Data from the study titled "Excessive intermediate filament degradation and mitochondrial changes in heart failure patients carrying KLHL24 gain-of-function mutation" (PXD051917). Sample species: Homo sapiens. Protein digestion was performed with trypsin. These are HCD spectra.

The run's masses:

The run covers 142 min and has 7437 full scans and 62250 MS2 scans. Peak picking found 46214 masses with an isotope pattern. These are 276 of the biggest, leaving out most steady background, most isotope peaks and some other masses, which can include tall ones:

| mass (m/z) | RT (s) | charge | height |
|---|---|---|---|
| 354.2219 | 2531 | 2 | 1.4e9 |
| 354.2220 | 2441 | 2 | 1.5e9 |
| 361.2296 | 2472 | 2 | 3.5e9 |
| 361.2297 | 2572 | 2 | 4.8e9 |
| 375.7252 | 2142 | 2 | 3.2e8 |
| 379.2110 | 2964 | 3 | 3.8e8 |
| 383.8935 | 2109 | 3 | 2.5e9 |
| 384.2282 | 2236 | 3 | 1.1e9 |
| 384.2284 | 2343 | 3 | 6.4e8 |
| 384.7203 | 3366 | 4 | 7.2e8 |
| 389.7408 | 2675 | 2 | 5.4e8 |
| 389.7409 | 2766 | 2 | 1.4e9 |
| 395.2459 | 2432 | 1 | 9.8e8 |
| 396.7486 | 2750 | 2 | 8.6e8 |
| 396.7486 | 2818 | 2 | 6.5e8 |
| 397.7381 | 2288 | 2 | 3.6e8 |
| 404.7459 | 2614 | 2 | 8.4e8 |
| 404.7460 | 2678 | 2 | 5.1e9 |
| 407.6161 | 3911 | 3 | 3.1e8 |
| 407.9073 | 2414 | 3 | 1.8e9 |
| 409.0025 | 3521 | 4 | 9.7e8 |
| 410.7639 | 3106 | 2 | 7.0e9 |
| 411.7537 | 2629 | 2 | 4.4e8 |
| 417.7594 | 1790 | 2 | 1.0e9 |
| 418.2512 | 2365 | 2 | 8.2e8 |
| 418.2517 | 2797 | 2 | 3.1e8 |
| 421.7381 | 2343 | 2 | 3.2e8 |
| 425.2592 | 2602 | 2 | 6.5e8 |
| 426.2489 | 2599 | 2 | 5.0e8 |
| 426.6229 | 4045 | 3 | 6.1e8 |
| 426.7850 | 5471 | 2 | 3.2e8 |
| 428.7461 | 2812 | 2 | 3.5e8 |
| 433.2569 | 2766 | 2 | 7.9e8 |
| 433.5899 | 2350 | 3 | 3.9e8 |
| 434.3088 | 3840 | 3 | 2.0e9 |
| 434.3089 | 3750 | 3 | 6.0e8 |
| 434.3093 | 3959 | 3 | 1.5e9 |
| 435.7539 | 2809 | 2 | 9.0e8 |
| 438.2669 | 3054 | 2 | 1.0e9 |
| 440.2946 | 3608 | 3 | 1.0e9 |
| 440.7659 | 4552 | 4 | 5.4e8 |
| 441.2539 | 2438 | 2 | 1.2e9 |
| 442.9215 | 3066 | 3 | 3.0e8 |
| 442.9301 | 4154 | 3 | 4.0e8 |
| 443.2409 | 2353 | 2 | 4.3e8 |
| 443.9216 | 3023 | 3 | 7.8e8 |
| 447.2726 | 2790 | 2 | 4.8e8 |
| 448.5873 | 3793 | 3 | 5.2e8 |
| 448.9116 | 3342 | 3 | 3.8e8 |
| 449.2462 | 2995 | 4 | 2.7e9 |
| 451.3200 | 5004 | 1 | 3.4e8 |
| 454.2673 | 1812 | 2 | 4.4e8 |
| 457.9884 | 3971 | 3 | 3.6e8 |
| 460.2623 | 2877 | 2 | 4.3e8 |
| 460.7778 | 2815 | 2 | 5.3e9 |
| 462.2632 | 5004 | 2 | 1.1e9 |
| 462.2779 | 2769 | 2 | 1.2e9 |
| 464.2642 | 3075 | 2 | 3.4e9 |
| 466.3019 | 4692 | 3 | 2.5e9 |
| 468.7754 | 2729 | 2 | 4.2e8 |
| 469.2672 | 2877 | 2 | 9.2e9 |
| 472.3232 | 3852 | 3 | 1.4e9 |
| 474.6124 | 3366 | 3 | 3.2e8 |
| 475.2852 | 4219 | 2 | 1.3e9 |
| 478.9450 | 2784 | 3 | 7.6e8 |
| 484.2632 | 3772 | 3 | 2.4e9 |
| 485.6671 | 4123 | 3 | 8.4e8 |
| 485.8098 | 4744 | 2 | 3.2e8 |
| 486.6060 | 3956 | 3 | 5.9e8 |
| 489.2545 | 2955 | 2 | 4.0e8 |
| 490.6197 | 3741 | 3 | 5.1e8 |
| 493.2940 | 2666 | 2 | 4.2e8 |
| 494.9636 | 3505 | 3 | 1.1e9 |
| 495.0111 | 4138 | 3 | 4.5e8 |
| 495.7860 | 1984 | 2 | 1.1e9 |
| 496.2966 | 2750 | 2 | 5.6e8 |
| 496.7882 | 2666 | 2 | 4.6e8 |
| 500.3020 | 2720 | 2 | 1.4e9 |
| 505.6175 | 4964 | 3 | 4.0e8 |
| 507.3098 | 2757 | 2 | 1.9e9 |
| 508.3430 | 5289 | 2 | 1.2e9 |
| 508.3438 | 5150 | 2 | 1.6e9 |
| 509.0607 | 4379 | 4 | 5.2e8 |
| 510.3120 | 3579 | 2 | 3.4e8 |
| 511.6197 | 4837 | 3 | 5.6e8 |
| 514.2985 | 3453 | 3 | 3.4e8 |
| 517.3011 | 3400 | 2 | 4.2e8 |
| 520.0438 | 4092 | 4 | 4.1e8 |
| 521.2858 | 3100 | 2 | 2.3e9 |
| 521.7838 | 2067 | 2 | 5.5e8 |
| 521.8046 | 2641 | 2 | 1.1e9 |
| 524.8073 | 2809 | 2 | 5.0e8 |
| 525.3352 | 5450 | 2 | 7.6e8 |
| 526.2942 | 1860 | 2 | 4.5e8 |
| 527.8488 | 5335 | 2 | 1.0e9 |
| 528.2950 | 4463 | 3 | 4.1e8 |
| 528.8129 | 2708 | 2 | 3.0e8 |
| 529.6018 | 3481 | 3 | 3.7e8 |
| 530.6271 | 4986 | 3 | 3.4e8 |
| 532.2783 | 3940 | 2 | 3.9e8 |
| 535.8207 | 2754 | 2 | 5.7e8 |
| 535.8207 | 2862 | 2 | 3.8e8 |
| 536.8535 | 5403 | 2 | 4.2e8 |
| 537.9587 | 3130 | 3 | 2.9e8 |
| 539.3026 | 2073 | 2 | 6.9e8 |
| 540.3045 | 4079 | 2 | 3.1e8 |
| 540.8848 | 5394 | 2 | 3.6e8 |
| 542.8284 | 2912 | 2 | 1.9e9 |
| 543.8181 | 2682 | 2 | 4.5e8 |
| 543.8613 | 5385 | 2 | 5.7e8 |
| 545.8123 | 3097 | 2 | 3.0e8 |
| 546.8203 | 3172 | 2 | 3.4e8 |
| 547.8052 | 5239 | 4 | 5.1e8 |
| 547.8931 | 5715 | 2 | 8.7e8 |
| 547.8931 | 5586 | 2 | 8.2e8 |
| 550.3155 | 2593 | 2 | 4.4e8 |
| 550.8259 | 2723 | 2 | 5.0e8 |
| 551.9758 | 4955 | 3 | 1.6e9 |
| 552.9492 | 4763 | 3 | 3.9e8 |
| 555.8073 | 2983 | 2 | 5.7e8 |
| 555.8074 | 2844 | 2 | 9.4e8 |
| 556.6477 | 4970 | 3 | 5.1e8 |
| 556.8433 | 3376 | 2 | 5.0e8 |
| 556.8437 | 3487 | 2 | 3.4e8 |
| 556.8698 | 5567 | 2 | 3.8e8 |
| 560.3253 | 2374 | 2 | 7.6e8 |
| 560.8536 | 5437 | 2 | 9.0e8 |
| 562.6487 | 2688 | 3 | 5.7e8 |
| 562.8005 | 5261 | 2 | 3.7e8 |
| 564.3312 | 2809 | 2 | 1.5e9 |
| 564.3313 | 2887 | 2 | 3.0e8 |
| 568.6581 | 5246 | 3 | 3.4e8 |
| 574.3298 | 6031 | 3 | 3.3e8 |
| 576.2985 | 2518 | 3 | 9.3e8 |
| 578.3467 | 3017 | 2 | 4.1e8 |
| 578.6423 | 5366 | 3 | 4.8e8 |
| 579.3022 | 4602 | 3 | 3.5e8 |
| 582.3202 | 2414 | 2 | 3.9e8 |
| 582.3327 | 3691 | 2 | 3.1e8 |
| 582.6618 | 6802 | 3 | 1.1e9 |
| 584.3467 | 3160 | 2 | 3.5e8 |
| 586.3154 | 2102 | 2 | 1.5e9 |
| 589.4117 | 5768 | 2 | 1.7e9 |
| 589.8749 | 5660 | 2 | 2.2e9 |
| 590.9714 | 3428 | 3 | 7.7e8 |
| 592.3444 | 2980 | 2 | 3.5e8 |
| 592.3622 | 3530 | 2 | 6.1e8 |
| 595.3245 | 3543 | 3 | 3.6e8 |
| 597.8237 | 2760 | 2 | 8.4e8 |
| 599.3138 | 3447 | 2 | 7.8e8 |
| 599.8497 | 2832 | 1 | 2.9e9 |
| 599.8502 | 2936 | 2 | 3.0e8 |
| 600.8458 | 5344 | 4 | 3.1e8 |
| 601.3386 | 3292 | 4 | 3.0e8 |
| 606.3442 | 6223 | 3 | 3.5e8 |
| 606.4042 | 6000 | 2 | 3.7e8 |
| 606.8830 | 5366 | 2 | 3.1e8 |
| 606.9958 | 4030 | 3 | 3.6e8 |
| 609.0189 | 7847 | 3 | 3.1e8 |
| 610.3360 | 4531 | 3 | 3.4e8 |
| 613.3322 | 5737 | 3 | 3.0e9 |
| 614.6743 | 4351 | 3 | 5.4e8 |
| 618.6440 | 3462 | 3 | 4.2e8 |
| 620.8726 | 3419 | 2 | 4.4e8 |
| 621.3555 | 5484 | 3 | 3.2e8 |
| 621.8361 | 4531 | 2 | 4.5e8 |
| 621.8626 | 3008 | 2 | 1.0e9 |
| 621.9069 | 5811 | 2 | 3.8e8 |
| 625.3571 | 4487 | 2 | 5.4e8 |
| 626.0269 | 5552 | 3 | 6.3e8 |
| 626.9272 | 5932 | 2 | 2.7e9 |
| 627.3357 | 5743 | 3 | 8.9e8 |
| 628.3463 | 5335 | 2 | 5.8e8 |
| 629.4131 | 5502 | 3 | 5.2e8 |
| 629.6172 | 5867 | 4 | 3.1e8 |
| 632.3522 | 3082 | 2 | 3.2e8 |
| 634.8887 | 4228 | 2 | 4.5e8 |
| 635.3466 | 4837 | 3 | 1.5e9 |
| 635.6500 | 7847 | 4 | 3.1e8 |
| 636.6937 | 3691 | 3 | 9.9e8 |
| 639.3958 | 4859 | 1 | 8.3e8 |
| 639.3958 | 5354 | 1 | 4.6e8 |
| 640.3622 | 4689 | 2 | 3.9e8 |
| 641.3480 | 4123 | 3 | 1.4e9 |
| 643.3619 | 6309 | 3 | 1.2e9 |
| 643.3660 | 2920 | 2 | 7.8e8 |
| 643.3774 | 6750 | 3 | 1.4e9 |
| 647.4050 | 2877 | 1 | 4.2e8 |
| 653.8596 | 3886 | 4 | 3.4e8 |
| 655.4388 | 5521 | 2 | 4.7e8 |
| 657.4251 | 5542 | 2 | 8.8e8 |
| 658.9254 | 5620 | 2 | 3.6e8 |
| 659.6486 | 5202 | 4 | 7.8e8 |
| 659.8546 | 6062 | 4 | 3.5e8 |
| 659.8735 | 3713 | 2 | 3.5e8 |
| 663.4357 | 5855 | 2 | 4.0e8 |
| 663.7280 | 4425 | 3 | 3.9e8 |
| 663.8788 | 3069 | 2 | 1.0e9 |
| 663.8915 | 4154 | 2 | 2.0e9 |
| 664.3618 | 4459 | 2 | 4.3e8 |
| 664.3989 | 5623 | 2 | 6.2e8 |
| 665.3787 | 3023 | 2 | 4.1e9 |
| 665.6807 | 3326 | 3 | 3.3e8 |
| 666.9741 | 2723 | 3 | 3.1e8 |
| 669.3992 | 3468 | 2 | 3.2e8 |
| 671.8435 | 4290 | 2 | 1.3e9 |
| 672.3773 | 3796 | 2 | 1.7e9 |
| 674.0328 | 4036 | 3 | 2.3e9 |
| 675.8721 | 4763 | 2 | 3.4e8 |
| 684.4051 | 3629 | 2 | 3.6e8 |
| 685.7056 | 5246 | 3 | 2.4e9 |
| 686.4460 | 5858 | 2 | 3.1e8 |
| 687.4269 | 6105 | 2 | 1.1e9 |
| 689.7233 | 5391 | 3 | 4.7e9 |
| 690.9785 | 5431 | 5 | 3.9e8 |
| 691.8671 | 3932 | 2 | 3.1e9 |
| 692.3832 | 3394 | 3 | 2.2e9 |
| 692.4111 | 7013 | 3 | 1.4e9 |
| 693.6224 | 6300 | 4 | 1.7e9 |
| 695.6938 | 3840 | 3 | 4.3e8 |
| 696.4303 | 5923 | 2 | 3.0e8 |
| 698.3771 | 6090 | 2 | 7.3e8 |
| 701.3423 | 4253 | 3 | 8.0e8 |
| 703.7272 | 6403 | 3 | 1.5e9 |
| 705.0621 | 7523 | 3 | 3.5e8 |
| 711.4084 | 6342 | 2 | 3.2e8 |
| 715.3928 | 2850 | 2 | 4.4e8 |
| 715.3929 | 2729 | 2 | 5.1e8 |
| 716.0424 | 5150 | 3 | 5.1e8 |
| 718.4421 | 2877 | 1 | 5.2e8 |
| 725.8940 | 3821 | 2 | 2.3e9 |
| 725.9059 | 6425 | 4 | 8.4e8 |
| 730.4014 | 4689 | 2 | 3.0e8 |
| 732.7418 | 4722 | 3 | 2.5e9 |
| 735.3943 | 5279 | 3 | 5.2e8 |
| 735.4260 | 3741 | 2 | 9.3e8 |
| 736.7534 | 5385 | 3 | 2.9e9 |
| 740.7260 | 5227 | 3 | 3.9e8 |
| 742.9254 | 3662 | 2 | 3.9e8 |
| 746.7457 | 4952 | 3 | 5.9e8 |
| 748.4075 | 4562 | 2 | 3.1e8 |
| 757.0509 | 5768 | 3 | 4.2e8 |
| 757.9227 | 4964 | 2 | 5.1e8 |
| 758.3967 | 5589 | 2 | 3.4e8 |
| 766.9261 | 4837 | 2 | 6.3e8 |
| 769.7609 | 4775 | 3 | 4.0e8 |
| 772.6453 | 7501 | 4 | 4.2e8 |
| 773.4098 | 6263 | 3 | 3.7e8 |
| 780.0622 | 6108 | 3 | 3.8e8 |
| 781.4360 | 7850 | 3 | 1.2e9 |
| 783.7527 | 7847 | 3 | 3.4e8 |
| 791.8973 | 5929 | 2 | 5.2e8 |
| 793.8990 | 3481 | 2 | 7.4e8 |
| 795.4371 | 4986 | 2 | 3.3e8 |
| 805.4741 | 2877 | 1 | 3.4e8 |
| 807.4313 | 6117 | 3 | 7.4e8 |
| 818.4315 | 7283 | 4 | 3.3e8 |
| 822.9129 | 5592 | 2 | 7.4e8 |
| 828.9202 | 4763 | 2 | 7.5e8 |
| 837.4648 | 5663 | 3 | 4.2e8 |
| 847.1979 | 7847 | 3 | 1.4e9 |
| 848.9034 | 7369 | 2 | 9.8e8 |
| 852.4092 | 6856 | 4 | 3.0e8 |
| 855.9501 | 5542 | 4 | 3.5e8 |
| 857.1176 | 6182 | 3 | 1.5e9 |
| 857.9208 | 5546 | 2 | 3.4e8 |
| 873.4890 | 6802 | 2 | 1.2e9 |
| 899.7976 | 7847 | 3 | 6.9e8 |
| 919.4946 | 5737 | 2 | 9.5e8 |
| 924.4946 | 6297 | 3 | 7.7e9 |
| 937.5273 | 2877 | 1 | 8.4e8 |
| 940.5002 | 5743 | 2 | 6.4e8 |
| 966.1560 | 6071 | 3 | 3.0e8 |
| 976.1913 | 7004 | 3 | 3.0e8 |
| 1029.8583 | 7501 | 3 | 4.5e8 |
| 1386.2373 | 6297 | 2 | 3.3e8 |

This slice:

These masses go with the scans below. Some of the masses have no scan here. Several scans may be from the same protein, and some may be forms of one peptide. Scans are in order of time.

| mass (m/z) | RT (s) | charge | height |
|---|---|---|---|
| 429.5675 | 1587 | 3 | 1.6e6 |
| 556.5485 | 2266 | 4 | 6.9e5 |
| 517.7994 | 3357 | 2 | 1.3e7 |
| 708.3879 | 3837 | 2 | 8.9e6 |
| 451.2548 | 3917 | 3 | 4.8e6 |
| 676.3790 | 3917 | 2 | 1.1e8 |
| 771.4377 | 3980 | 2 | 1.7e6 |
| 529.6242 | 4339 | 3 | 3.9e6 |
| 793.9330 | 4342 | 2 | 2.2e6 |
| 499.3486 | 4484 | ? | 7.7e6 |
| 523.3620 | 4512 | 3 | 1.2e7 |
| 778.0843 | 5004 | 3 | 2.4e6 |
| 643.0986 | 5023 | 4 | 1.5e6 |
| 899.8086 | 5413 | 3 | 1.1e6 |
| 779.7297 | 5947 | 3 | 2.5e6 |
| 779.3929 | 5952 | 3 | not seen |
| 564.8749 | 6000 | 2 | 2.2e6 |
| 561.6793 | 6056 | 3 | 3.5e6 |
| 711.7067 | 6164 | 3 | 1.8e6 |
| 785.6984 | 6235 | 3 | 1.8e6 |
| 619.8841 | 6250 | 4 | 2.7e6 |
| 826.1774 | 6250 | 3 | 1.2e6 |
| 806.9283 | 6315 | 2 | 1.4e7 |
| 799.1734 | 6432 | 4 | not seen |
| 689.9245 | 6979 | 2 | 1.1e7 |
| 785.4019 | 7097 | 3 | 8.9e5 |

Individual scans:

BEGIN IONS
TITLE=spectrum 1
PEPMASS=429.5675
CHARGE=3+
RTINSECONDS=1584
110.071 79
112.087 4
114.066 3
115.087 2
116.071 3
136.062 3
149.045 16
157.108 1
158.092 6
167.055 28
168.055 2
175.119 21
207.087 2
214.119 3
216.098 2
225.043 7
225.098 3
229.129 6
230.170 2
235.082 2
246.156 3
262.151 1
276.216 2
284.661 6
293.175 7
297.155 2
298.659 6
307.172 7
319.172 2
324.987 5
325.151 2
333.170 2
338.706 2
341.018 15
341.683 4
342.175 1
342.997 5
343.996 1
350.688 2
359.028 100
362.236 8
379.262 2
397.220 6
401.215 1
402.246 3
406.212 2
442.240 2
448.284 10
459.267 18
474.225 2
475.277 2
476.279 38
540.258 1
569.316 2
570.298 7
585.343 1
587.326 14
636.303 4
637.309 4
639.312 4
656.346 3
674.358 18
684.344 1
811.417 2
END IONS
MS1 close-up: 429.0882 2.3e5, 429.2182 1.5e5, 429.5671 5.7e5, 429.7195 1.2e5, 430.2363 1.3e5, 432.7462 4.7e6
Fragment ions: y1 +R (175.119) | y2 +A (246.156) | y4 +GV (402.246) | y5 +G (459.267) | y6 +Q (587.326) | y7 +S (674.358) | y8 +H (811.417) | y8 2+ (406.212) | b1 +[TMTpro]-G (362.236) | b2 +N (476.279) | b3 2+ +H (307.172) | b4 2+ +S (350.688) | y1-H2O (157.108) | y1-NH3 (158.092) | y2-NH3 (229.129) | y5-NH3 (442.240) | y6-NH3 (570.298) | y7-H2O (656.346) | b3-NH3 2+ (298.659) | b4-H2O 2+ (341.683) | b4-NH3 2+ (342.175) | a2 (448.284) | a3 (585.343) | int HS-H2O (207.087) | int GGV (214.119) | int SQ (216.098) | int HS (225.098) | immonium H (110.071) | immonium R-NH3 (112.087)
Match: [TMTpro]-GNHSQGGVAR, probability 0.99

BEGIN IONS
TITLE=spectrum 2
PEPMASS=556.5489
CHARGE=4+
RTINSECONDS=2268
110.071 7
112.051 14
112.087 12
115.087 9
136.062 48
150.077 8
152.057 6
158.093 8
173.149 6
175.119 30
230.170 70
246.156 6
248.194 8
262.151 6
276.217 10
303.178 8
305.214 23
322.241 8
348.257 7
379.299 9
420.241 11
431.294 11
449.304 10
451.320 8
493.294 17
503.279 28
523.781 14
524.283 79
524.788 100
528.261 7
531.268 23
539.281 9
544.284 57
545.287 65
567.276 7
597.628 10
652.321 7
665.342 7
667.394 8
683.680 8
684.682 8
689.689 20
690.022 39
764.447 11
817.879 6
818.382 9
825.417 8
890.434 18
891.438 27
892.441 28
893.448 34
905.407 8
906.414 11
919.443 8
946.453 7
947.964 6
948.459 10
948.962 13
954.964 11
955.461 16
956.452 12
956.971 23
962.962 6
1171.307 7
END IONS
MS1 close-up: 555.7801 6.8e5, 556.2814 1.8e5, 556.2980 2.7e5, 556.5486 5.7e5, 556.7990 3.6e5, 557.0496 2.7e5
Fragment ions: y1 +K[TMTpro] (451.320) | y3 +SE (667.394) | y4 +P (764.447) | b1 +[TMTpro]-D (420.241) | b6 2+ (531.268) | b8 2+ +QN (652.321) | immonium R-NH3 (112.087) | tag ion (305.214)
Match: [TMTpro]-DRQQNDQNRPSEK[TMTpro], probability 0.90

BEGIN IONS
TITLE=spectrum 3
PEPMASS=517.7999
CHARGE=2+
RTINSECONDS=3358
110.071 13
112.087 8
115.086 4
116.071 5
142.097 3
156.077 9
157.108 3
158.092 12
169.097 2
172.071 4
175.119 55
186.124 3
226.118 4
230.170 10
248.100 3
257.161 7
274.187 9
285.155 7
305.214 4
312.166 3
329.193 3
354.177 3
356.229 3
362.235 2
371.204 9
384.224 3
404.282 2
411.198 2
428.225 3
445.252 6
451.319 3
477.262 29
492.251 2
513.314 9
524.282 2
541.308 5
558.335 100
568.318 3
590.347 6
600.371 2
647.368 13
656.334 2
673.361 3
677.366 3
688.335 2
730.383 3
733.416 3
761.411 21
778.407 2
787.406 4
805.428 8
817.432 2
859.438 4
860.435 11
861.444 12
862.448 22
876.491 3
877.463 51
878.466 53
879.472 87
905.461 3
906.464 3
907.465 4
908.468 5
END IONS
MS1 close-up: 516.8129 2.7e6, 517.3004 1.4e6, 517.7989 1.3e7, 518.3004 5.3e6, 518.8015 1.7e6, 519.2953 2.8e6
Fragment ions: y1 +R (175.119) | y2 +V (274.187) | y4 +GN (445.252) | y5 +L (558.335) | y6 +D (673.361) | b1 +[TMTpro]-G (362.235) | b2 +D (477.262) | b3 +L (590.347) | b4 +G (647.368) | b5 +N (761.411) | y1-H2O (157.108) | y1-NH3 (158.092) | y2-NH3 (257.161) | y3-NH3 (371.204) | y4-NH3 (428.225) | y5-NH3 (541.308) | y6-NH3 (656.334) | a5 (733.416) | int GN (172.071) | int LGN (285.155) | int LGNV (384.224) | immonium R-NH3 (112.087) | tag ion (305.214)
Match: [TMTpro]-GDLGNVR, probability 0.99

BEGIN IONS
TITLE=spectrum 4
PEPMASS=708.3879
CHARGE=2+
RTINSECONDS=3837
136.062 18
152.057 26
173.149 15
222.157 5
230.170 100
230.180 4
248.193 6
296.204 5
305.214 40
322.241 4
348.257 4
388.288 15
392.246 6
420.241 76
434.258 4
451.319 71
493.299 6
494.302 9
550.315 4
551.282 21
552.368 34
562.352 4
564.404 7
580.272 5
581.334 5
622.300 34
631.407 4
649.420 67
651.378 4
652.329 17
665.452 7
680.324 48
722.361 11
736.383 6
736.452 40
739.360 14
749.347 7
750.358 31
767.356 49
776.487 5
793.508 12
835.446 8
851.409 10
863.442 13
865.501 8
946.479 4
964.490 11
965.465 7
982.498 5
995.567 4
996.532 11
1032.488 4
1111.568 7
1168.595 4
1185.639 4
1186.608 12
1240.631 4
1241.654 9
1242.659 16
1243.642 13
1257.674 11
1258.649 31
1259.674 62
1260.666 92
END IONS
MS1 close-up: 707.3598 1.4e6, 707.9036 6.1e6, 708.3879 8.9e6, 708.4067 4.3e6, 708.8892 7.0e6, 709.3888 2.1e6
Fragment ions: y1 +K[TMTpro] (451.319) | y2 +T (552.368) | y3 +P (649.420) | y4 +S (736.452) | y5 +E (865.501) | y6 +M (996.532) | b1 +[TMTpro]-D (420.241) | b2 +M (551.282) | b3 +E (680.324) | b4 +S (767.356) | b6 +PT (965.465) | y3-H2O (631.407) | b4-H2O (749.347) | a1 (392.246) | a3 (652.329) | a4 (739.360) | tag ion (305.214)
Match: [TMTpro]-DMESPTK[TMTpro], probability 0.99

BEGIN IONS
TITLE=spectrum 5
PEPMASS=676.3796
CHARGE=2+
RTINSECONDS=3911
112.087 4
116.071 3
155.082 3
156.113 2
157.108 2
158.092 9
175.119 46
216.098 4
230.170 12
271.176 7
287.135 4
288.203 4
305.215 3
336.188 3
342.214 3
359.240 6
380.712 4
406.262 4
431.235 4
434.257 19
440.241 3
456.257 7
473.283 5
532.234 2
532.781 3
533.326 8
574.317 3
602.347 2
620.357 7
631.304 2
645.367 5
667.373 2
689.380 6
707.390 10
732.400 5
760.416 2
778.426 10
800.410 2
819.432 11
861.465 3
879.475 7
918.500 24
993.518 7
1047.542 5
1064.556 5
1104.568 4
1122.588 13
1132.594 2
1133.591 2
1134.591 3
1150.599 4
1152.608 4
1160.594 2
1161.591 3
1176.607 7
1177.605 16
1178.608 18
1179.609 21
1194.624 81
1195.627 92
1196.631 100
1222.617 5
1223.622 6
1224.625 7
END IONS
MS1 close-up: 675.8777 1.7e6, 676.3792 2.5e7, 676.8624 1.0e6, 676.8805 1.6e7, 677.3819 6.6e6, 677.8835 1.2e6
Fragment ions: y1 +R (175.119) | y2 +L (288.203) | y3 +A (359.240) | y4 +N (473.283) | y6 +AT (645.367) | y7 +S (732.400) | y8 +S (819.432) | y9 +V (918.500) | b1 +[TMTpro]-E (434.257) | b2 +V (533.326) | b3 +S (620.357) | b4 +S (707.390) | b5 +A (778.426) | b6 +T (879.475) | b7 +N (993.518) | b8 +A (1064.556) | y1-H2O (157.108) | y1-NH3 (158.092) | y2-NH3 (271.176) | y3-NH3 (342.214) | y4-NH3 (456.257) | b3-H2O (602.347) | b4-H2O (689.380) | b5-H2O (760.416) | b6-H2O (861.465) | a1 (406.262) | p-H2O 2+ (667.373) | int ATN (287.135) | immonium R-NH3 (112.087) | tag ion (305.215)
Match: [TMTpro]-EVSSATNALR, probability 0.99

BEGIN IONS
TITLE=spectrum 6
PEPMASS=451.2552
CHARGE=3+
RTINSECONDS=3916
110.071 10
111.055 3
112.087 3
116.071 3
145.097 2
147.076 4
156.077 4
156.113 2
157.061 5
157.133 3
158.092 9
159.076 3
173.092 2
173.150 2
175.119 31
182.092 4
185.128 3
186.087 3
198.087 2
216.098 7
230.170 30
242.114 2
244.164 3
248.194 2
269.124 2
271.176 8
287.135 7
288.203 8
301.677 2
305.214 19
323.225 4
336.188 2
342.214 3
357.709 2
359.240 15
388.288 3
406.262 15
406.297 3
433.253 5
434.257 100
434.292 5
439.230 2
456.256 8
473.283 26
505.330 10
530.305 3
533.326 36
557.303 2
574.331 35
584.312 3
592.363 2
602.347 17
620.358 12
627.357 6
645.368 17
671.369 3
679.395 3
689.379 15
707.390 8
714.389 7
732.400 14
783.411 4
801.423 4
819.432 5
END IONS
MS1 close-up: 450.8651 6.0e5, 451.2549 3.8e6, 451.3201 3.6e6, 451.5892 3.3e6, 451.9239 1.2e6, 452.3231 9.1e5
Same neutral mass as scan 5, at another charge and at about the same time. The peaks in common include that scan's b4, y1, y2, y3, y4, y6, y7 and y8.
Fragment ions: y1 +R (175.119) | y2 +L (288.203) | y3 +A (359.240) | y4 +N (473.283) | y5 +T (574.331) | y6 +A (645.368) | y7 +S (732.400) | y8 +S (819.432) | b1 +[TMTpro]-E (434.257) | b2 +V (533.326) | b3 +S (620.358) | b4 +S (707.390) | y1-NH3 (158.092) | y2-NH3 (271.176) | y3-NH3 (342.214) | y4-NH3 (456.256) | y5-NH3 (557.303) | y6-H2O (627.357) | y7-H2O (714.389) | y8-H2O (801.423) | b3-H2O (602.347) | b4-H2O (689.379) | a1 (406.262) | a2 (505.330) | a3 (592.363) | a4 (679.395) | int AT-CO (145.097) | int AL-CO (157.133) | int SA (159.076) | int AT (173.092) | int AL (185.128) | int NA (186.087) | int TN-H2O (198.087) | int TN (216.098) | int ATN-H2O (269.124) | int ATN (287.135) | immonium R-NH3 (112.087) | tag ion (305.214)
Match: [TMTpro]-EVSSATNALR, probability 0.99

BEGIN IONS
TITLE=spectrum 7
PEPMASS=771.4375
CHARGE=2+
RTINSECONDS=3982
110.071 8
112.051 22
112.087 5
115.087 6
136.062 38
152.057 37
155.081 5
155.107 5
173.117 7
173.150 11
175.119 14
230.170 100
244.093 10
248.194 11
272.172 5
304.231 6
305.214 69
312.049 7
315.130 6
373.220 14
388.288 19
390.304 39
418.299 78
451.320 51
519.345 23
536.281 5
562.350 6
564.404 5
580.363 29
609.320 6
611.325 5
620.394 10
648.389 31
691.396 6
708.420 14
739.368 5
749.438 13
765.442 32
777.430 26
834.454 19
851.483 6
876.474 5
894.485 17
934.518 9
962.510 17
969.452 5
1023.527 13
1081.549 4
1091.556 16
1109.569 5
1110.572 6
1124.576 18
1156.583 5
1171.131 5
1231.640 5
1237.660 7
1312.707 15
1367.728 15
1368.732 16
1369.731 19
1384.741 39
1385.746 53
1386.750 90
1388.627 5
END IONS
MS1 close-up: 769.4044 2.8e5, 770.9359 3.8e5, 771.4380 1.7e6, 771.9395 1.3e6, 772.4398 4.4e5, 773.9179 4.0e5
Fragment ions: y1 +K[TMTpro] (451.320) | y2 +E (580.363) | y3 +Q (708.420) | y4 +G (765.442) | y5 +E (894.485) | y6 +E (1023.527) | y7 +T (1124.576) | b1 +[TMTpro]-L (418.299) | b2 +T (519.345) | b3 +E (648.389) | b4 +E (777.430) | b5 +G (834.454) | b6 +Q (962.510) | b7 +E (1091.556) | y2-H2O (562.350) | y3-NH3 (691.396) | y5-H2O (876.474) | a1 (390.304) | a3 (620.394) | a4 (749.438) | a6 (934.518) | int EGQ (315.130) | tag ion (305.214)
Match: [TMTpro]-LTEEGQEK[TMTpro], probability 0.99

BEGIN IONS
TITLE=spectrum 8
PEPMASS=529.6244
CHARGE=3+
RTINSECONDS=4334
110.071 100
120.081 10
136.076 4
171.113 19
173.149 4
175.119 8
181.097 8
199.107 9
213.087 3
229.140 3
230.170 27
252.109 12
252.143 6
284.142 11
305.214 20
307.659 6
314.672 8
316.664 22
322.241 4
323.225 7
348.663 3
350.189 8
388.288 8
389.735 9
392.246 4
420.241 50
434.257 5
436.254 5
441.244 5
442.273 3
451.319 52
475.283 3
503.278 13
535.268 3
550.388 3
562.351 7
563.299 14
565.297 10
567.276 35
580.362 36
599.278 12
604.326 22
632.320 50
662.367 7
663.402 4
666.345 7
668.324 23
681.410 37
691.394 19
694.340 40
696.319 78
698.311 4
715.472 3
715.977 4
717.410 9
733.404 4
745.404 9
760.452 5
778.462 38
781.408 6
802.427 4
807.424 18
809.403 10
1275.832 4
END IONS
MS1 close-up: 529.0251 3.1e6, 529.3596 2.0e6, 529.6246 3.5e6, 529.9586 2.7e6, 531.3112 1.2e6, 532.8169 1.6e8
Fragment ions: y1 +K[TMTpro] (451.319) | y2 +E (580.362) | y3 +T (681.410) | y4 +P (778.462) | y4 2+ (389.735) | b1 +[TMTpro]-D (420.241) | b2 +M[Oxidation] (567.276) | b3 +E (696.319) | b4 +L (809.403) | y2-H2O (562.351) | y3-H2O (663.402) | y4-H2O (760.452) | b2-CH4SO (503.278) | b3-CH4SO (632.320) | b4-CH4SO (745.404) | a1 (392.246) | a3 (668.324) | a4 (781.408) | tag ion (305.214)
Match: [TMTpro]-DM[Oxidation]ELPTEK[TMTpro], probability 0.99

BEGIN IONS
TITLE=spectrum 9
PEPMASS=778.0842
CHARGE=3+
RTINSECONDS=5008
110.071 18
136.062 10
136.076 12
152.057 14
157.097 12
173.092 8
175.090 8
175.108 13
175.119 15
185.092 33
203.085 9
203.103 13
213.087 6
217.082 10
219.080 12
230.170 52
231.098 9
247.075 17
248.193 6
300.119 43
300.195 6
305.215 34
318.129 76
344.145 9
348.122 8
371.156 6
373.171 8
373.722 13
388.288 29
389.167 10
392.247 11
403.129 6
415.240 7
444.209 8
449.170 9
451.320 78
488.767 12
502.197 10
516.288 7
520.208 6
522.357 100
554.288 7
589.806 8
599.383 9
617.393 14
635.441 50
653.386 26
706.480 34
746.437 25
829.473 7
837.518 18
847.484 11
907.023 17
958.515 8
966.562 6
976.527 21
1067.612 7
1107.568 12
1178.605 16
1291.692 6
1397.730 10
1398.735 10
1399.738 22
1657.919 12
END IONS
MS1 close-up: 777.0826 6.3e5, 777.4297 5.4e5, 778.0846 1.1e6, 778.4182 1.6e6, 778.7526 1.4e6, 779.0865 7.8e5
Fragment ions: y1 +K[TMTpro] (451.320) | y2 +A (522.357) | y3 +L (635.441) | y4 +A (706.480) | y5 +M (837.518) | y6 +E (966.562) | y7 +T (1067.612) | y11 2+ (907.023) | b2 +TT (203.103) | b3 +D (318.129) | b4 +M (449.170) | b5 +A (520.208) | b2-H2O (185.092) | b3-H2O (300.119) | b5-H2O (502.197) | a2 (175.108) | int MA-CO (175.090) | int MA (203.085) | int ET-H2O (213.087) | int TD (217.082) | int DM-CO (219.080) | int ET (231.098) | int DM (247.075) | int TDM (348.122) | int PSK[TMTpro]-H2O (599.383) | int PSK[TMTpro] (617.393) | int PSK[TMTpro]E (746.437) | int PSK[TMTpro]ET (847.484) | int PSK[TMTpro]ETE (976.527) | tag ion (305.215)
Match: TTDMAPSK[TMTpro]ETEMALAK[TMTpro], probability 0.99

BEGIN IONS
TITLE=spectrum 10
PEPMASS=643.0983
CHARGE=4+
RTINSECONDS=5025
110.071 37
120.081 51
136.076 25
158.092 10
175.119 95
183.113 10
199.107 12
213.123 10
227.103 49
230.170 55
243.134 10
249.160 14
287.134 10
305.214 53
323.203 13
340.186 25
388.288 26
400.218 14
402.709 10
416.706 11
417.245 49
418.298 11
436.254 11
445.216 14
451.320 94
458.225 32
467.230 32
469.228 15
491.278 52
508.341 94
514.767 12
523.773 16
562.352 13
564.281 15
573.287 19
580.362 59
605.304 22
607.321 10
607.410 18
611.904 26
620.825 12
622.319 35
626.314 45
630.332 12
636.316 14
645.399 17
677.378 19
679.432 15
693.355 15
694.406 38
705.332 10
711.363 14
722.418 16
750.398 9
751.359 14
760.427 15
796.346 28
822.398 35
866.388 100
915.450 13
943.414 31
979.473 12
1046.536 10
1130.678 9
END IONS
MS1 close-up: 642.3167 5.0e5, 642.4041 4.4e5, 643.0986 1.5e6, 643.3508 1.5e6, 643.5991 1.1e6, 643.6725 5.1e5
Fragment ions: y1 +K[TMTpro] (451.320) | y2 +E (580.362) | y3 +N (694.406) | y14 3+ (677.378) | b2 +[Acetyl]-AV (213.123) | b10 2+ (573.287) | b12 2+ +IY (711.363) | y2-H2O (562.352) | b10-H2O 2+ (564.281) | b11-H2O 2+ (620.825) | immonium H (110.071) | immonium Y (136.076) | tag ion (305.214)
Match: [Acetyl]-AVPETRPNHTIYINNLNEK[TMTpro], probability 0.90

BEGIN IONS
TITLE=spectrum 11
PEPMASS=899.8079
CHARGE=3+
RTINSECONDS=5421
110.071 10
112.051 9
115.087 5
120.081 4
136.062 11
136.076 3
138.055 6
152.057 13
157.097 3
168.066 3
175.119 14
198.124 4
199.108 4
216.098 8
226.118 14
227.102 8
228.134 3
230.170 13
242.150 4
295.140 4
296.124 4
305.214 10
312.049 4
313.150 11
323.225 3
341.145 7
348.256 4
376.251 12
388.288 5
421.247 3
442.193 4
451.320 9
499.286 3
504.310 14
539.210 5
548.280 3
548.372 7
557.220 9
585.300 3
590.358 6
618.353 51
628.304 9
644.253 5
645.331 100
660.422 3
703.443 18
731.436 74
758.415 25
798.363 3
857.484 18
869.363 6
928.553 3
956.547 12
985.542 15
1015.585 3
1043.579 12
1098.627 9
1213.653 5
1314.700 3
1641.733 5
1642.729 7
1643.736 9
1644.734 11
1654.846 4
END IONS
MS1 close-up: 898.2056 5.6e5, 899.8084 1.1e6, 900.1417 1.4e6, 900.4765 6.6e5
Fragment ions: y1 +R (175.119) | y5 (548.280) | y6 +P (645.331) | y7 +I (758.415) | y8 +V (857.484) | y9 +Q (985.542) | y10 +L (1098.627) | y11 +D (1213.653) | y12 +T (1314.700) | y15 +PEN (1654.846) | b1 +[TMTpro]-A (376.251) | b2 +Q (504.310) | b3 +N (618.353) | b4 +L (731.436) | b6 +PQ (956.547) | b7 +S (1043.579) | y6-NH3 (628.304) | a1 (348.256) | a3 (590.358) | a4 (703.443) | a6 (928.553) | a7 (1015.585) | int PQ-CO (198.124) | int PE-CO (199.108) | int QS (216.098) | int PQ (226.118) | int PE (227.102) | int NL (228.134) | int LQ (242.150) | int PQS-H2O (295.140) | int PQS (313.150) | int PEN (341.145) | int QSPE (442.193) | int PENTD (557.220) | tag ion (305.214)
Match: [TMTpro]-AQNLPQSPENTDLQVIPGSQTR, probability 0.99

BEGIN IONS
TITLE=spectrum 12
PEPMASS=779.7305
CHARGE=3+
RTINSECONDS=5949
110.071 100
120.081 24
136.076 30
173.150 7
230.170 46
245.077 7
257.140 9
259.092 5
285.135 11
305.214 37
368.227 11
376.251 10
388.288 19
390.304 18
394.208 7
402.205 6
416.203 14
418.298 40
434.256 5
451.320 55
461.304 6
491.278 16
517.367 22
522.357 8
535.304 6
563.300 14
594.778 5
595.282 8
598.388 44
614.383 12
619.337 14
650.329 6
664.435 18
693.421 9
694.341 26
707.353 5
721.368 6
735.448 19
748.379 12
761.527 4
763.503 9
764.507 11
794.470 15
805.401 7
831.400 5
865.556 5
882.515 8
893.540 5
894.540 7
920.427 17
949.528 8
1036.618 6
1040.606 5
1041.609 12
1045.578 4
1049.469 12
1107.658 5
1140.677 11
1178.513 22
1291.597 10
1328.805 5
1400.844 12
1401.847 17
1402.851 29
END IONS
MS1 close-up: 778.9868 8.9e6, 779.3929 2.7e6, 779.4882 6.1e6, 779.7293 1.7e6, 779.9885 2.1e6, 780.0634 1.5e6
Fragment ions: y1 +K[TMTpro] (451.320) | y2 +F (598.388) | y3 +H (735.448) | y3 2+ (368.227) | y4 +F (882.515) | y5 +Y (1045.578) | b1 +[TMTpro]-A (376.251) | b2 +D (491.278) | b3 +Q (619.337) | b4 +E (748.379) | b5 +G (805.401) | b6 +D (920.427) | b7 +E (1049.469) | b8 +E (1178.513) | b9 +L (1291.597) | int DE (245.077) | int FH-CO (257.140) | int EE (259.092) | int FH (285.135) | immonium H (110.071) | immonium F (120.081) | immonium Y (136.076) | tag ion (305.214)
Match: [TMTpro]-ADQEGDEELYFHFK[TMTpro] via the M+1 peak, probability 0.99

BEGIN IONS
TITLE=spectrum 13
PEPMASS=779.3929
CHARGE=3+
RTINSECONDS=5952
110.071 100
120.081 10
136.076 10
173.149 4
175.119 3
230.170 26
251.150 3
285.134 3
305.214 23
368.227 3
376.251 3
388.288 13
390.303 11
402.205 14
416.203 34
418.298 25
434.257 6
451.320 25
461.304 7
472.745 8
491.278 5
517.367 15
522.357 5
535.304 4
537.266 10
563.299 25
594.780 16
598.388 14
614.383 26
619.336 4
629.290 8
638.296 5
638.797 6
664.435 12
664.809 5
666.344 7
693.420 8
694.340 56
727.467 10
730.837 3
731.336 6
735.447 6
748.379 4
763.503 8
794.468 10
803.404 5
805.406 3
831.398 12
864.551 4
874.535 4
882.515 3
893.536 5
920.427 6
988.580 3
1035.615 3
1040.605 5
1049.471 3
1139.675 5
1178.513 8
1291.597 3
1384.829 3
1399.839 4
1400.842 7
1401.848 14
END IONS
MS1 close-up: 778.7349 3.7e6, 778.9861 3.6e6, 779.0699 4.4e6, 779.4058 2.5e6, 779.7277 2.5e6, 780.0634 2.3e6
Fragment ions: y1 +K[TMTpro] (451.320) | y2 +F (598.388) | y3 +H (735.447) | y3 2+ (368.227) | y4 +F (882.515) | b1 +[TMTpro]-A (376.251) | b2 +D (491.278) | b3 +Q (619.336) | b4 +E (748.379) | b5 +G (805.406) | b6 +D (920.427) | b7 +E (1049.471) | b8 +E (1178.513) | b9 +L (1291.597) | immonium H (110.071) | immonium F (120.081) | immonium Y (136.076) | tag ion (305.214)
Match: [TMTpro]-ADQEGDEELYFHFK[TMTpro], probability 0.99

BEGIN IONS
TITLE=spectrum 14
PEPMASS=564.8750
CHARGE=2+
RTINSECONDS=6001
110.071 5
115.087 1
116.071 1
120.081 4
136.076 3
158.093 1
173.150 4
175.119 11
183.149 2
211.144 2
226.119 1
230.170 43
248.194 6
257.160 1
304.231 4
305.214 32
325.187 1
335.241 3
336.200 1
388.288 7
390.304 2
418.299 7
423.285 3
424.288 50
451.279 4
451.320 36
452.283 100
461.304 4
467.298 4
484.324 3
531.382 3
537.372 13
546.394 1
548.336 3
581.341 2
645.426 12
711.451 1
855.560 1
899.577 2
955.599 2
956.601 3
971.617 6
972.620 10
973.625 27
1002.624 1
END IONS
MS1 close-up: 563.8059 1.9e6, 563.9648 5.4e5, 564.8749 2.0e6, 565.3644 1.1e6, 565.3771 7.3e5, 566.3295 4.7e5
Fragment ions: y1 +R (175.119) | y4 +PLV (484.324) | y6 +LN (711.451) | b1 +[TMTpro]-L (418.299) | b2 +L (531.382) | b3 +N (645.426) | b5 +PL (855.560) | y1-NH3 (158.093) | y2-NH3 (257.160) | y4-NH3 (467.298) | y5-NH3 (581.341) | a1 (390.304) | tag ion (305.214)
Match: [TMTpro]-LLNPLVR, probability 0.90

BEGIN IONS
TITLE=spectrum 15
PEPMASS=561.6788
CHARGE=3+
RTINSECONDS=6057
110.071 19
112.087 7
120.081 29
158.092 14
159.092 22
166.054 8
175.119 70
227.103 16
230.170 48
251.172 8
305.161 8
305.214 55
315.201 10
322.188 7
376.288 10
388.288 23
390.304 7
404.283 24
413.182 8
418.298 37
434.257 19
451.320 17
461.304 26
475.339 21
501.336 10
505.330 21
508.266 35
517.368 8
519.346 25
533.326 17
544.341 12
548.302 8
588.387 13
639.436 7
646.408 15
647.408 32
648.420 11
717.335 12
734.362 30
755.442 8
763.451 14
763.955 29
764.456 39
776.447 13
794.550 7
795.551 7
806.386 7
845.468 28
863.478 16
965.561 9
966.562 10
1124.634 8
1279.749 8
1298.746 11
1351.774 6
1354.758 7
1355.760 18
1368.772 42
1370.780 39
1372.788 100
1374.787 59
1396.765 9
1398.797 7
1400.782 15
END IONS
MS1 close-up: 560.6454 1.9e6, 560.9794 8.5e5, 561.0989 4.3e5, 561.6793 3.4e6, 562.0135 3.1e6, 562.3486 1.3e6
Fragment ions: y1 +R (175.119) | y2 +F (322.188) | y3 +W (508.266) | y5 +PE (734.362) | y7 +LK[TMTpro] (1279.749) | b1 +[TMTpro]-V (404.283) | b2 +L (517.368) | b3 2+ +K[TMTpro] (475.339) | b5 2+ +PE (588.387) | y1-NH3 (158.092) | y2-NH3 (305.161) | y5-NH3 (717.335) | a1 (376.288) | int PEW (413.182) | immonium R-NH3 (112.087) | immonium F (120.081) | immonium W (159.092) | tag ion (305.214)
Match: [TMTpro]-VLK[TMTpro]PEWFR, probability 0.99

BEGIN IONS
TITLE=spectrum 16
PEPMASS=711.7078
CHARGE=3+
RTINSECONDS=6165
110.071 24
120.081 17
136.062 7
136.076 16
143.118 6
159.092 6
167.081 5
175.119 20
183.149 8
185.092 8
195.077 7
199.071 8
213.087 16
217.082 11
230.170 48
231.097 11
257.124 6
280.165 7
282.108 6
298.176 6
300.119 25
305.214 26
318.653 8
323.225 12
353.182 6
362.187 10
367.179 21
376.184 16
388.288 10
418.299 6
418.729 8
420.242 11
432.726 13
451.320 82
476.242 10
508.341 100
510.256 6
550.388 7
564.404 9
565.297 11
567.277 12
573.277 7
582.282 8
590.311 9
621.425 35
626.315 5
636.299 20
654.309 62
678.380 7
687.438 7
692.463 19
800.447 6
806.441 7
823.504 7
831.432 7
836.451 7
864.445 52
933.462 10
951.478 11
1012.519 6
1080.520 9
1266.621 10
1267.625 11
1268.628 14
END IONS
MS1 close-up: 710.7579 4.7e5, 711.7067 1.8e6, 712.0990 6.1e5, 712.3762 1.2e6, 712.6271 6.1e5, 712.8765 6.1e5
Fragment ions: y1 +K[TMTpro] (451.320) | y2 +G (508.341) | y3 +L (621.425) | y4 +A (692.463) | y5 +M (823.504) | b1 +[TMTpro]-D (420.242) | b2 +M[Oxidation] (567.277) | b3 +S (654.309) | b5 +PL (864.445) | b6 +S (951.478) | b7 +E (1080.520) | b3-CH4SO (590.311) | b3-H2O (636.299) | b5-CH4SO (800.447) | b6-H2O (933.462) | a3 (626.315) | a5 (836.451) | int SP-H2O (167.081) | int SP (185.092) | int SE-H2O (199.071) | int ET-H2O (213.087) | int SE (217.082) | int ET (231.097) | int SPL-H2O (280.165) | int SPL (298.176) | tag ion (305.214)
Match: [TMTpro]-DM[Oxidation]SPLSETEMALGK[TMTpro], probability 0.99

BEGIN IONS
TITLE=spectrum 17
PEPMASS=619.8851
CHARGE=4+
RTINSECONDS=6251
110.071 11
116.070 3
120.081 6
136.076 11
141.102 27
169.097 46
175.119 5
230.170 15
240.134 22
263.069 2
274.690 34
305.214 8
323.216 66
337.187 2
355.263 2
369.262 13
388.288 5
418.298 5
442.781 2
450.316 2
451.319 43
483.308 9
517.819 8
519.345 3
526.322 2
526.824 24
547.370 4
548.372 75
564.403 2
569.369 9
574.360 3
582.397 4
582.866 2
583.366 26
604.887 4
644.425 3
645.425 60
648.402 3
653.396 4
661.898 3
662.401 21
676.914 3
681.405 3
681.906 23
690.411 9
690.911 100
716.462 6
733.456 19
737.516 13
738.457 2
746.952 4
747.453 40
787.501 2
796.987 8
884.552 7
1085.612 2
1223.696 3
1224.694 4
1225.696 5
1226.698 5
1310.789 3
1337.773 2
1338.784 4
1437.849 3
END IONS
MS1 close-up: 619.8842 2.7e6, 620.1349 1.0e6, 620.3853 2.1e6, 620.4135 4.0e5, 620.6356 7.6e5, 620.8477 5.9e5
Fragment ions: y1 +K[TMTpro] (451.319) | y2 +P (548.372) | y2 2+ (274.690) | y3 +P (645.425) | y3 2+ (323.216) | y4 +A (716.462) | y5 +A (787.501) | y6 +P (884.552) | y6 2+ (442.781) | b1 +[TMTpro]-K[TMTpro] (737.516) | b1 2+ (369.262) | b3 2+ +PM (483.308) | b4 2+ +S (526.824) | b5 2+ +L (583.366) | b7 2+ +AS (662.401) | b8 2+ +G (690.911) | b9 2+ +L (747.453) | b10 2+ +V (796.987) | b4-H2O 2+ (517.819) | b5-H2O 2+ (574.360) | b7-H2O 2+ (653.396) | b8-H2O 2+ (681.906) | int PA-CO (141.102) | int PA (169.097) | int PAA (240.134) | int PAAP (337.187) | tag ion (305.214)
Match: [TMTpro]-K[TMTpro]PMSLASGLVPAAPPK[TMTpro], probability 0.99

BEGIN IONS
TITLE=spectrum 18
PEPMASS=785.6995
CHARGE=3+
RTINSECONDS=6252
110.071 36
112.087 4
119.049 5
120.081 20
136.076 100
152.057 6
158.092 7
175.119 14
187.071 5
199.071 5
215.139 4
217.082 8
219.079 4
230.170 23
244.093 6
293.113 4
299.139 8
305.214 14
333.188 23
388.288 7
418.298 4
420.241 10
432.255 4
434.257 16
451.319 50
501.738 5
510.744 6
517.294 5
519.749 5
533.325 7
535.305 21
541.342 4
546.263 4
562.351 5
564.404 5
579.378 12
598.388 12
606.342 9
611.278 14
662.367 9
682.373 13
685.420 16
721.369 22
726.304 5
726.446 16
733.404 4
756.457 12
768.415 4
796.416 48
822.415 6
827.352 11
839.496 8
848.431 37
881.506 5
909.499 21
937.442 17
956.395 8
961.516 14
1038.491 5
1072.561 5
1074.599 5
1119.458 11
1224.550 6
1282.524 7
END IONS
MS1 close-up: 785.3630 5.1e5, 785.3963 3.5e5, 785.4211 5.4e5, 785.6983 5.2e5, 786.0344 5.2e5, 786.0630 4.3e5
Fragment ions: y1 +R (175.119) | y3 +TG (333.188) | y5 +YD (611.278) | y6 +D (726.304) | y7 +T (827.352) | y8 +E (956.395) | y9 +Y (1119.458) | y10 +Y (1282.524) | b1 +[TMTpro]-E (434.257) | b2 +T (535.305) | b3 +F (682.373) | b4 +N (796.416) | b5 +L (909.499) | b6 +Y (1072.561) | y1-NH3 (158.092) | b2-H2O (517.294) | a4 (768.415) | a5 (881.506) | int TD-H2O (199.071) | int TD (217.082) | int YE (293.113) | immonium R-NH3 (112.087) | immonium F (120.081) | immonium Y (136.076) | tag ion (305.214)
Match: [TMTpro]-ETFNLYYYETDYDTGR via the M+1 peak, probability 0.99

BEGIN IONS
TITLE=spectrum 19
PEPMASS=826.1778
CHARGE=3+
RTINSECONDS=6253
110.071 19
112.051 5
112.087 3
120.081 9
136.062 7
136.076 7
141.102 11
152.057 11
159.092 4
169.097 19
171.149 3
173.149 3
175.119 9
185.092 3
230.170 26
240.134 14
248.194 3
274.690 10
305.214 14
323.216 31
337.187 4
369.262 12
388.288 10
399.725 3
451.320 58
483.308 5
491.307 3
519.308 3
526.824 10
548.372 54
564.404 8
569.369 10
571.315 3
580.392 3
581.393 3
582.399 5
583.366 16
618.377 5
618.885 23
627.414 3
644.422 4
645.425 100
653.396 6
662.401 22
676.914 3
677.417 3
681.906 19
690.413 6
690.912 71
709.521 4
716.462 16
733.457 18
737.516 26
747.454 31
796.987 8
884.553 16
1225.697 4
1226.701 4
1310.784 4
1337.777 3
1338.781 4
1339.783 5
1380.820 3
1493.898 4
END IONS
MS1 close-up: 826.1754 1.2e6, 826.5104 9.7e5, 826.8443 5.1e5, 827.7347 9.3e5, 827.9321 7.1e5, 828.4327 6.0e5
The same neutral mass as scan 17, in a different charge state and at about the same time. The peaks in common include that scan's b10 2+, y1, y2, y2 2+, y3, y3 2+, y4 and y6.
Fragment ions: y1 +K[TMTpro] (451.320) | y2 +P (548.372) | y2 2+ (274.690) | y3 +P (645.425) | y3 2+ (323.216) | y4 +A (716.462) | y6 +PA (884.553) | b1 +[TMTpro]-K[TMTpro] (737.516) | b1 2+ (369.262) | b3 2+ +PM (483.308) | b4 2+ +S (526.824) | b5 2+ +L (583.366) | b6 2+ +A (618.885) | b7 2+ +S (662.401) | b8 +G (1380.820) | b8 2+ (690.912) | b9 +L (1493.898) | b9 2+ (747.454) | b10 2+ +V (796.987) | y3-H2O (627.414) | b7-H2O 2+ (653.396) | b8-H2O 2+ (681.906) | a1 (709.521) | int PA-CO (141.102) | int PA (169.097) | int PAA (240.134) | int PAAP (337.187) | tag ion (305.214)
Match: [TMTpro]-K[TMTpro]PMSLASGLVPAAPPK[TMTpro], probability 0.99

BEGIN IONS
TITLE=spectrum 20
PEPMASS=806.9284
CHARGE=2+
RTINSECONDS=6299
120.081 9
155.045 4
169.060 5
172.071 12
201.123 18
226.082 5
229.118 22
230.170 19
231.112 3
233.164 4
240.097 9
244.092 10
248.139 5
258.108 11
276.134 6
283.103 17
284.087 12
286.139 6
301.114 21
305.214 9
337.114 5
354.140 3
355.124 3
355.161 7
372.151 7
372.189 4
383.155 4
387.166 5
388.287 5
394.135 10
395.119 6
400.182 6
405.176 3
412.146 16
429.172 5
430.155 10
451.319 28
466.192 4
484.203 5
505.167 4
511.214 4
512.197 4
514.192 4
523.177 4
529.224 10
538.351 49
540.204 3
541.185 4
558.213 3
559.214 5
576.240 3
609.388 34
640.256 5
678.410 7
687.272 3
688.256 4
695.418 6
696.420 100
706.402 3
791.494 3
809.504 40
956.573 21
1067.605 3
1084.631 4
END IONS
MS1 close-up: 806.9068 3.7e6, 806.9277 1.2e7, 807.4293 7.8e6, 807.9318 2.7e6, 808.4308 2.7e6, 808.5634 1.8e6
Fragment ions: no ion series assigned
Match: unknown

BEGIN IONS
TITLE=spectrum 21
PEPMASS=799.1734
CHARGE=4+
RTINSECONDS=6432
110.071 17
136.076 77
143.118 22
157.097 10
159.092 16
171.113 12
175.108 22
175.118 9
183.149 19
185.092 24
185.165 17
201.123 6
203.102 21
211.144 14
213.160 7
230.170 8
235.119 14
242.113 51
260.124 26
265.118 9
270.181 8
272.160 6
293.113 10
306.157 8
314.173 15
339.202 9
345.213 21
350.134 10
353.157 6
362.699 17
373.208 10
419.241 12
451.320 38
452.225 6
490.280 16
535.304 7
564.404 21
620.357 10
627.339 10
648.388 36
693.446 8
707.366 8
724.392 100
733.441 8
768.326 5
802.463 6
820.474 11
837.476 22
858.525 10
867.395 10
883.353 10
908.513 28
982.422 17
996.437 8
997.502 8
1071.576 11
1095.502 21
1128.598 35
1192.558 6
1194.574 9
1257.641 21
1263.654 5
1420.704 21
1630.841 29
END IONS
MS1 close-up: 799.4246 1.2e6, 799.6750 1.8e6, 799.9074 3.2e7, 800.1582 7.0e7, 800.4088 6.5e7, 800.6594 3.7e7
Fragment ions: y1 +K[TMTpro] (451.320) | y2 +I (564.404) | y3 +E (693.446) | b3 +[TMTpro]-SVE (620.357) | b4 +L (733.441) | b5 +S (820.474) | b8 +WQE (1263.654) | b15 2+ (997.502) | b5-H2O (802.463) | int GVI (270.181) | immonium H (110.071) | immonium Y (136.076) | immonium W (159.092)
Match: [TMTpro]-SVELSWQEPEHPNGVITEYEIK[TMTpro] via the M+1 peak, probability 0.90

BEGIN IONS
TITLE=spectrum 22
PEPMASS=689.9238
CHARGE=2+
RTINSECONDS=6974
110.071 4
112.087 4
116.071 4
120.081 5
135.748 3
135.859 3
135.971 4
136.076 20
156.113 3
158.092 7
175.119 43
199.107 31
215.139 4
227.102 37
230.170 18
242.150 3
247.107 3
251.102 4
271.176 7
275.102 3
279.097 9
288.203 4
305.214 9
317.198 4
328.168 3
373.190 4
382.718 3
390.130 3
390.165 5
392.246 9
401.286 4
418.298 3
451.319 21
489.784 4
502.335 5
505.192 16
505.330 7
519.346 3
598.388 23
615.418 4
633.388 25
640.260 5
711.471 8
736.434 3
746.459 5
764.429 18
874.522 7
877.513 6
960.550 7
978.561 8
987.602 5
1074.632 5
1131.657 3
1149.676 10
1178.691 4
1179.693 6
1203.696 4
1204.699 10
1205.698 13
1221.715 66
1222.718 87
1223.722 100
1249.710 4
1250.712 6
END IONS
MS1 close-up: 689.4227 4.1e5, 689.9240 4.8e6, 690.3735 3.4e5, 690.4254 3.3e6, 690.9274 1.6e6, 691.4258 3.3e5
Fragment ions: y1 +R (175.119) | y2 +L (288.203) | y3 +L (401.286) | y4 +T (502.335) | y5 +L (615.418) | y6 +M (746.459) | y7 +Q (874.522) | y8 +I (987.602) | b1 +[TMTpro]-S (392.246) | b2 +I (505.330) | b3 +Q (633.388) | b4 +M (764.429) | b5 +L (877.513) | b6 +T (978.561) | y1-NH3 (158.092) | y2-NH3 (271.176) | y5-NH3 (598.388) | b6-H2O (960.550) | a4 (736.434) | int IQM (373.190) | immonium R-NH3 (112.087) | tag ion (305.214)
Match: [TMTpro]-SIQMLTLLR, probability 0.99

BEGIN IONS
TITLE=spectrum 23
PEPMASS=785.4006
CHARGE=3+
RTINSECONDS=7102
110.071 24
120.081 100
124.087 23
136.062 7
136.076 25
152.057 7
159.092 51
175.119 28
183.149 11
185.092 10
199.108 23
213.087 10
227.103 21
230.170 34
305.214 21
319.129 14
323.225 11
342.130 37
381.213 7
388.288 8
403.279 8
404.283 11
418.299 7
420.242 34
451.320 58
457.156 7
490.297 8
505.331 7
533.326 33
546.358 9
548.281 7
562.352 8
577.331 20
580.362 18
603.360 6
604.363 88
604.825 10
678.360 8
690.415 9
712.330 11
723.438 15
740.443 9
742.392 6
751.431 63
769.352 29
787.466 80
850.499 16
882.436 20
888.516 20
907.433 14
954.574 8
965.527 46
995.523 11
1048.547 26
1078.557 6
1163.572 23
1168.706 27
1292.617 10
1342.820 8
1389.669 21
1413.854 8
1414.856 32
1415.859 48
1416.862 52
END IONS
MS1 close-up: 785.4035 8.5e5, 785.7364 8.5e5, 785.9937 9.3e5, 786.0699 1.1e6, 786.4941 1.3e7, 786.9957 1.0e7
Fragment ions: y1 +R (175.119) | y4 +TIT (490.297) | y5 +S (577.331) | y6 +L (690.415) | y7 +P (787.466) | y8 +T (888.516) | y9 +C[Carbamidomethyl] (1048.547) | y10 +D (1163.572) | y11 +E (1292.617) | y12 +P (1389.669) | b1 +[TMTpro]-D (420.242) | b2 +L (533.326) | b3 +A (604.363) | b4 +F (751.431) | b5 +V (850.499) | b6 +D (965.527) | a2 (505.331) | a4 (723.438) | int DP-CO (185.092) | int TP (199.108) | int DP (213.087) | int PE (227.103) | int DPE (342.130) | int DPED (457.156) | immonium F (120.081) | tag ion (305.214)
Match: [TMTpro]-DLAFVDPEDC[Carbamidomethyl]TPLSTITR, probability 0.99

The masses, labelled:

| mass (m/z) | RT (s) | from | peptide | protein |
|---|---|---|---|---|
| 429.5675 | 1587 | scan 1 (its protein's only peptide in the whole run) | [TMTpro]-GNHSQGGVAR | N4BP2 (rests on one peptide) |
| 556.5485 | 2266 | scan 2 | [TMTpro]-DRQQNDQNRPSEK[TMTpro] | NSRP1 |
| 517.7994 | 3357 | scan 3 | [TMTpro]-GDLGNVR | CCS |
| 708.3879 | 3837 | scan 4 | [TMTpro]-DMESPTK[TMTpro] | MAP4 |
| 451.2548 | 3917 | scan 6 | [TMTpro]-EVSSATNALR | SNRPA |
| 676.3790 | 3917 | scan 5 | [TMTpro]-EVSSATNALR | SNRPA |
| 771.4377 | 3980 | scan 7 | [TMTpro]-LTEEGQEK[TMTpro] | NSRP1 |
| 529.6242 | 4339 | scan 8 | [TMTpro]-DM[Oxidation]ELPTEK[TMTpro] | MAP4 |
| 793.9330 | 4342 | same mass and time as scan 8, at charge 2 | [TMTpro]-DM[Oxidation]ELPTEK[TMTpro] | MAP4 |
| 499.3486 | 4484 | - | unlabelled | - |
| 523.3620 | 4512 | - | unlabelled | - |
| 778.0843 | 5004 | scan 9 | TTDMAPSK[TMTpro]ETEMALAK[TMTpro] | MAP4 |
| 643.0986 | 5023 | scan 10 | [Acetyl]-AVPETRPNHTIYINNLNEK[TMTpro] | SNRPA |
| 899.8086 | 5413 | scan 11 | [TMTpro]-AQNLPQSPENTDLQVIPGSQTR | CNNM3 |
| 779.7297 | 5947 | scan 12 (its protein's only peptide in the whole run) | [TMTpro]-ADQEGDEELYFHFK[TMTpro] via the M+1 peak | EPHA7 (rests on one peptide) |
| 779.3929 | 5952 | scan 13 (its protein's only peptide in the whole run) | [TMTpro]-ADQEGDEELYFHFK[TMTpro] | EPHA7 (rests on one peptide) |
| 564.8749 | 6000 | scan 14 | [TMTpro]-LLNPLVR | WNK2 |
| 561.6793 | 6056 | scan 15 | [TMTpro]-VLK[TMTpro]PEWFR | MEPCE |
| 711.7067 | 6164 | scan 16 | [TMTpro]-DM[Oxidation]SPLSETEMALGK[TMTpro] | MAP4 |
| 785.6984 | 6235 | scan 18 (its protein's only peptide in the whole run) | [TMTpro]-ETFNLYYYETDYDTGR via the M+1 peak | EPHA7 (rests on one peptide) |
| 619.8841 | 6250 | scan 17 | [TMTpro]-K[TMTpro]PMSLASGLVPAAPPK[TMTpro] | MAP4 |
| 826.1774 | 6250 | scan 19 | [TMTpro]-K[TMTpro]PMSLASGLVPAAPPK[TMTpro] | MAP4 |
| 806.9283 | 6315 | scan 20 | unlabelled | - |
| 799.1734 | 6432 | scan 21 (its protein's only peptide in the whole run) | [TMTpro]-SVELSWQEPEHPNGVITEYEIK[TMTpro] via the M+1 peak | EPHA7 (rests on one peptide) |
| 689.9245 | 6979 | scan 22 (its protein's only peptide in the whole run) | [TMTpro]-SIQMLTLLR | TMED1 (rests on one peptide) |
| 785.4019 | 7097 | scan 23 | [TMTpro]-DLAFVDPEDC[Carbamidomethyl]TPLSTITR | CNNM3 |

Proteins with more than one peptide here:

- Scans 2 and 7: 2 peptides of Nuclear speckle splicing regulatory protein 1 (NSRP1, Q9H0G5). These scans cover residues 395-407 and 502-509 of its 558 residues.
- Scans 4, 8, 9, 16, 17 and 19: 5 peptides of Microtubule-associated protein 4 (MAP4, P27816). These scans cover residues 247-262, 277-283, 305-312, 505-518 and 739-754 of its 1152 residues.
- Scans 5, 6 and 10: 2 peptides of U1 small nuclear ribonucleoprotein A (SNRPA, P09012). These scans cover residues 2-20 and 61-70 of its 282 residues.
- Scans 11 and 23: 2 peptides of Metal transporter CNNM3 (CNNM3, Q8NE01). These scans cover residues 367-384 and 655-676 of its 707 residues.
- Scans 12, 13, 18 and 21: 3 peptides of Ephrin type-A receptor 7 (EPHA7, Q15375). These scans cover residues 121-136, 458-479 and 588-601 of its 998 residues.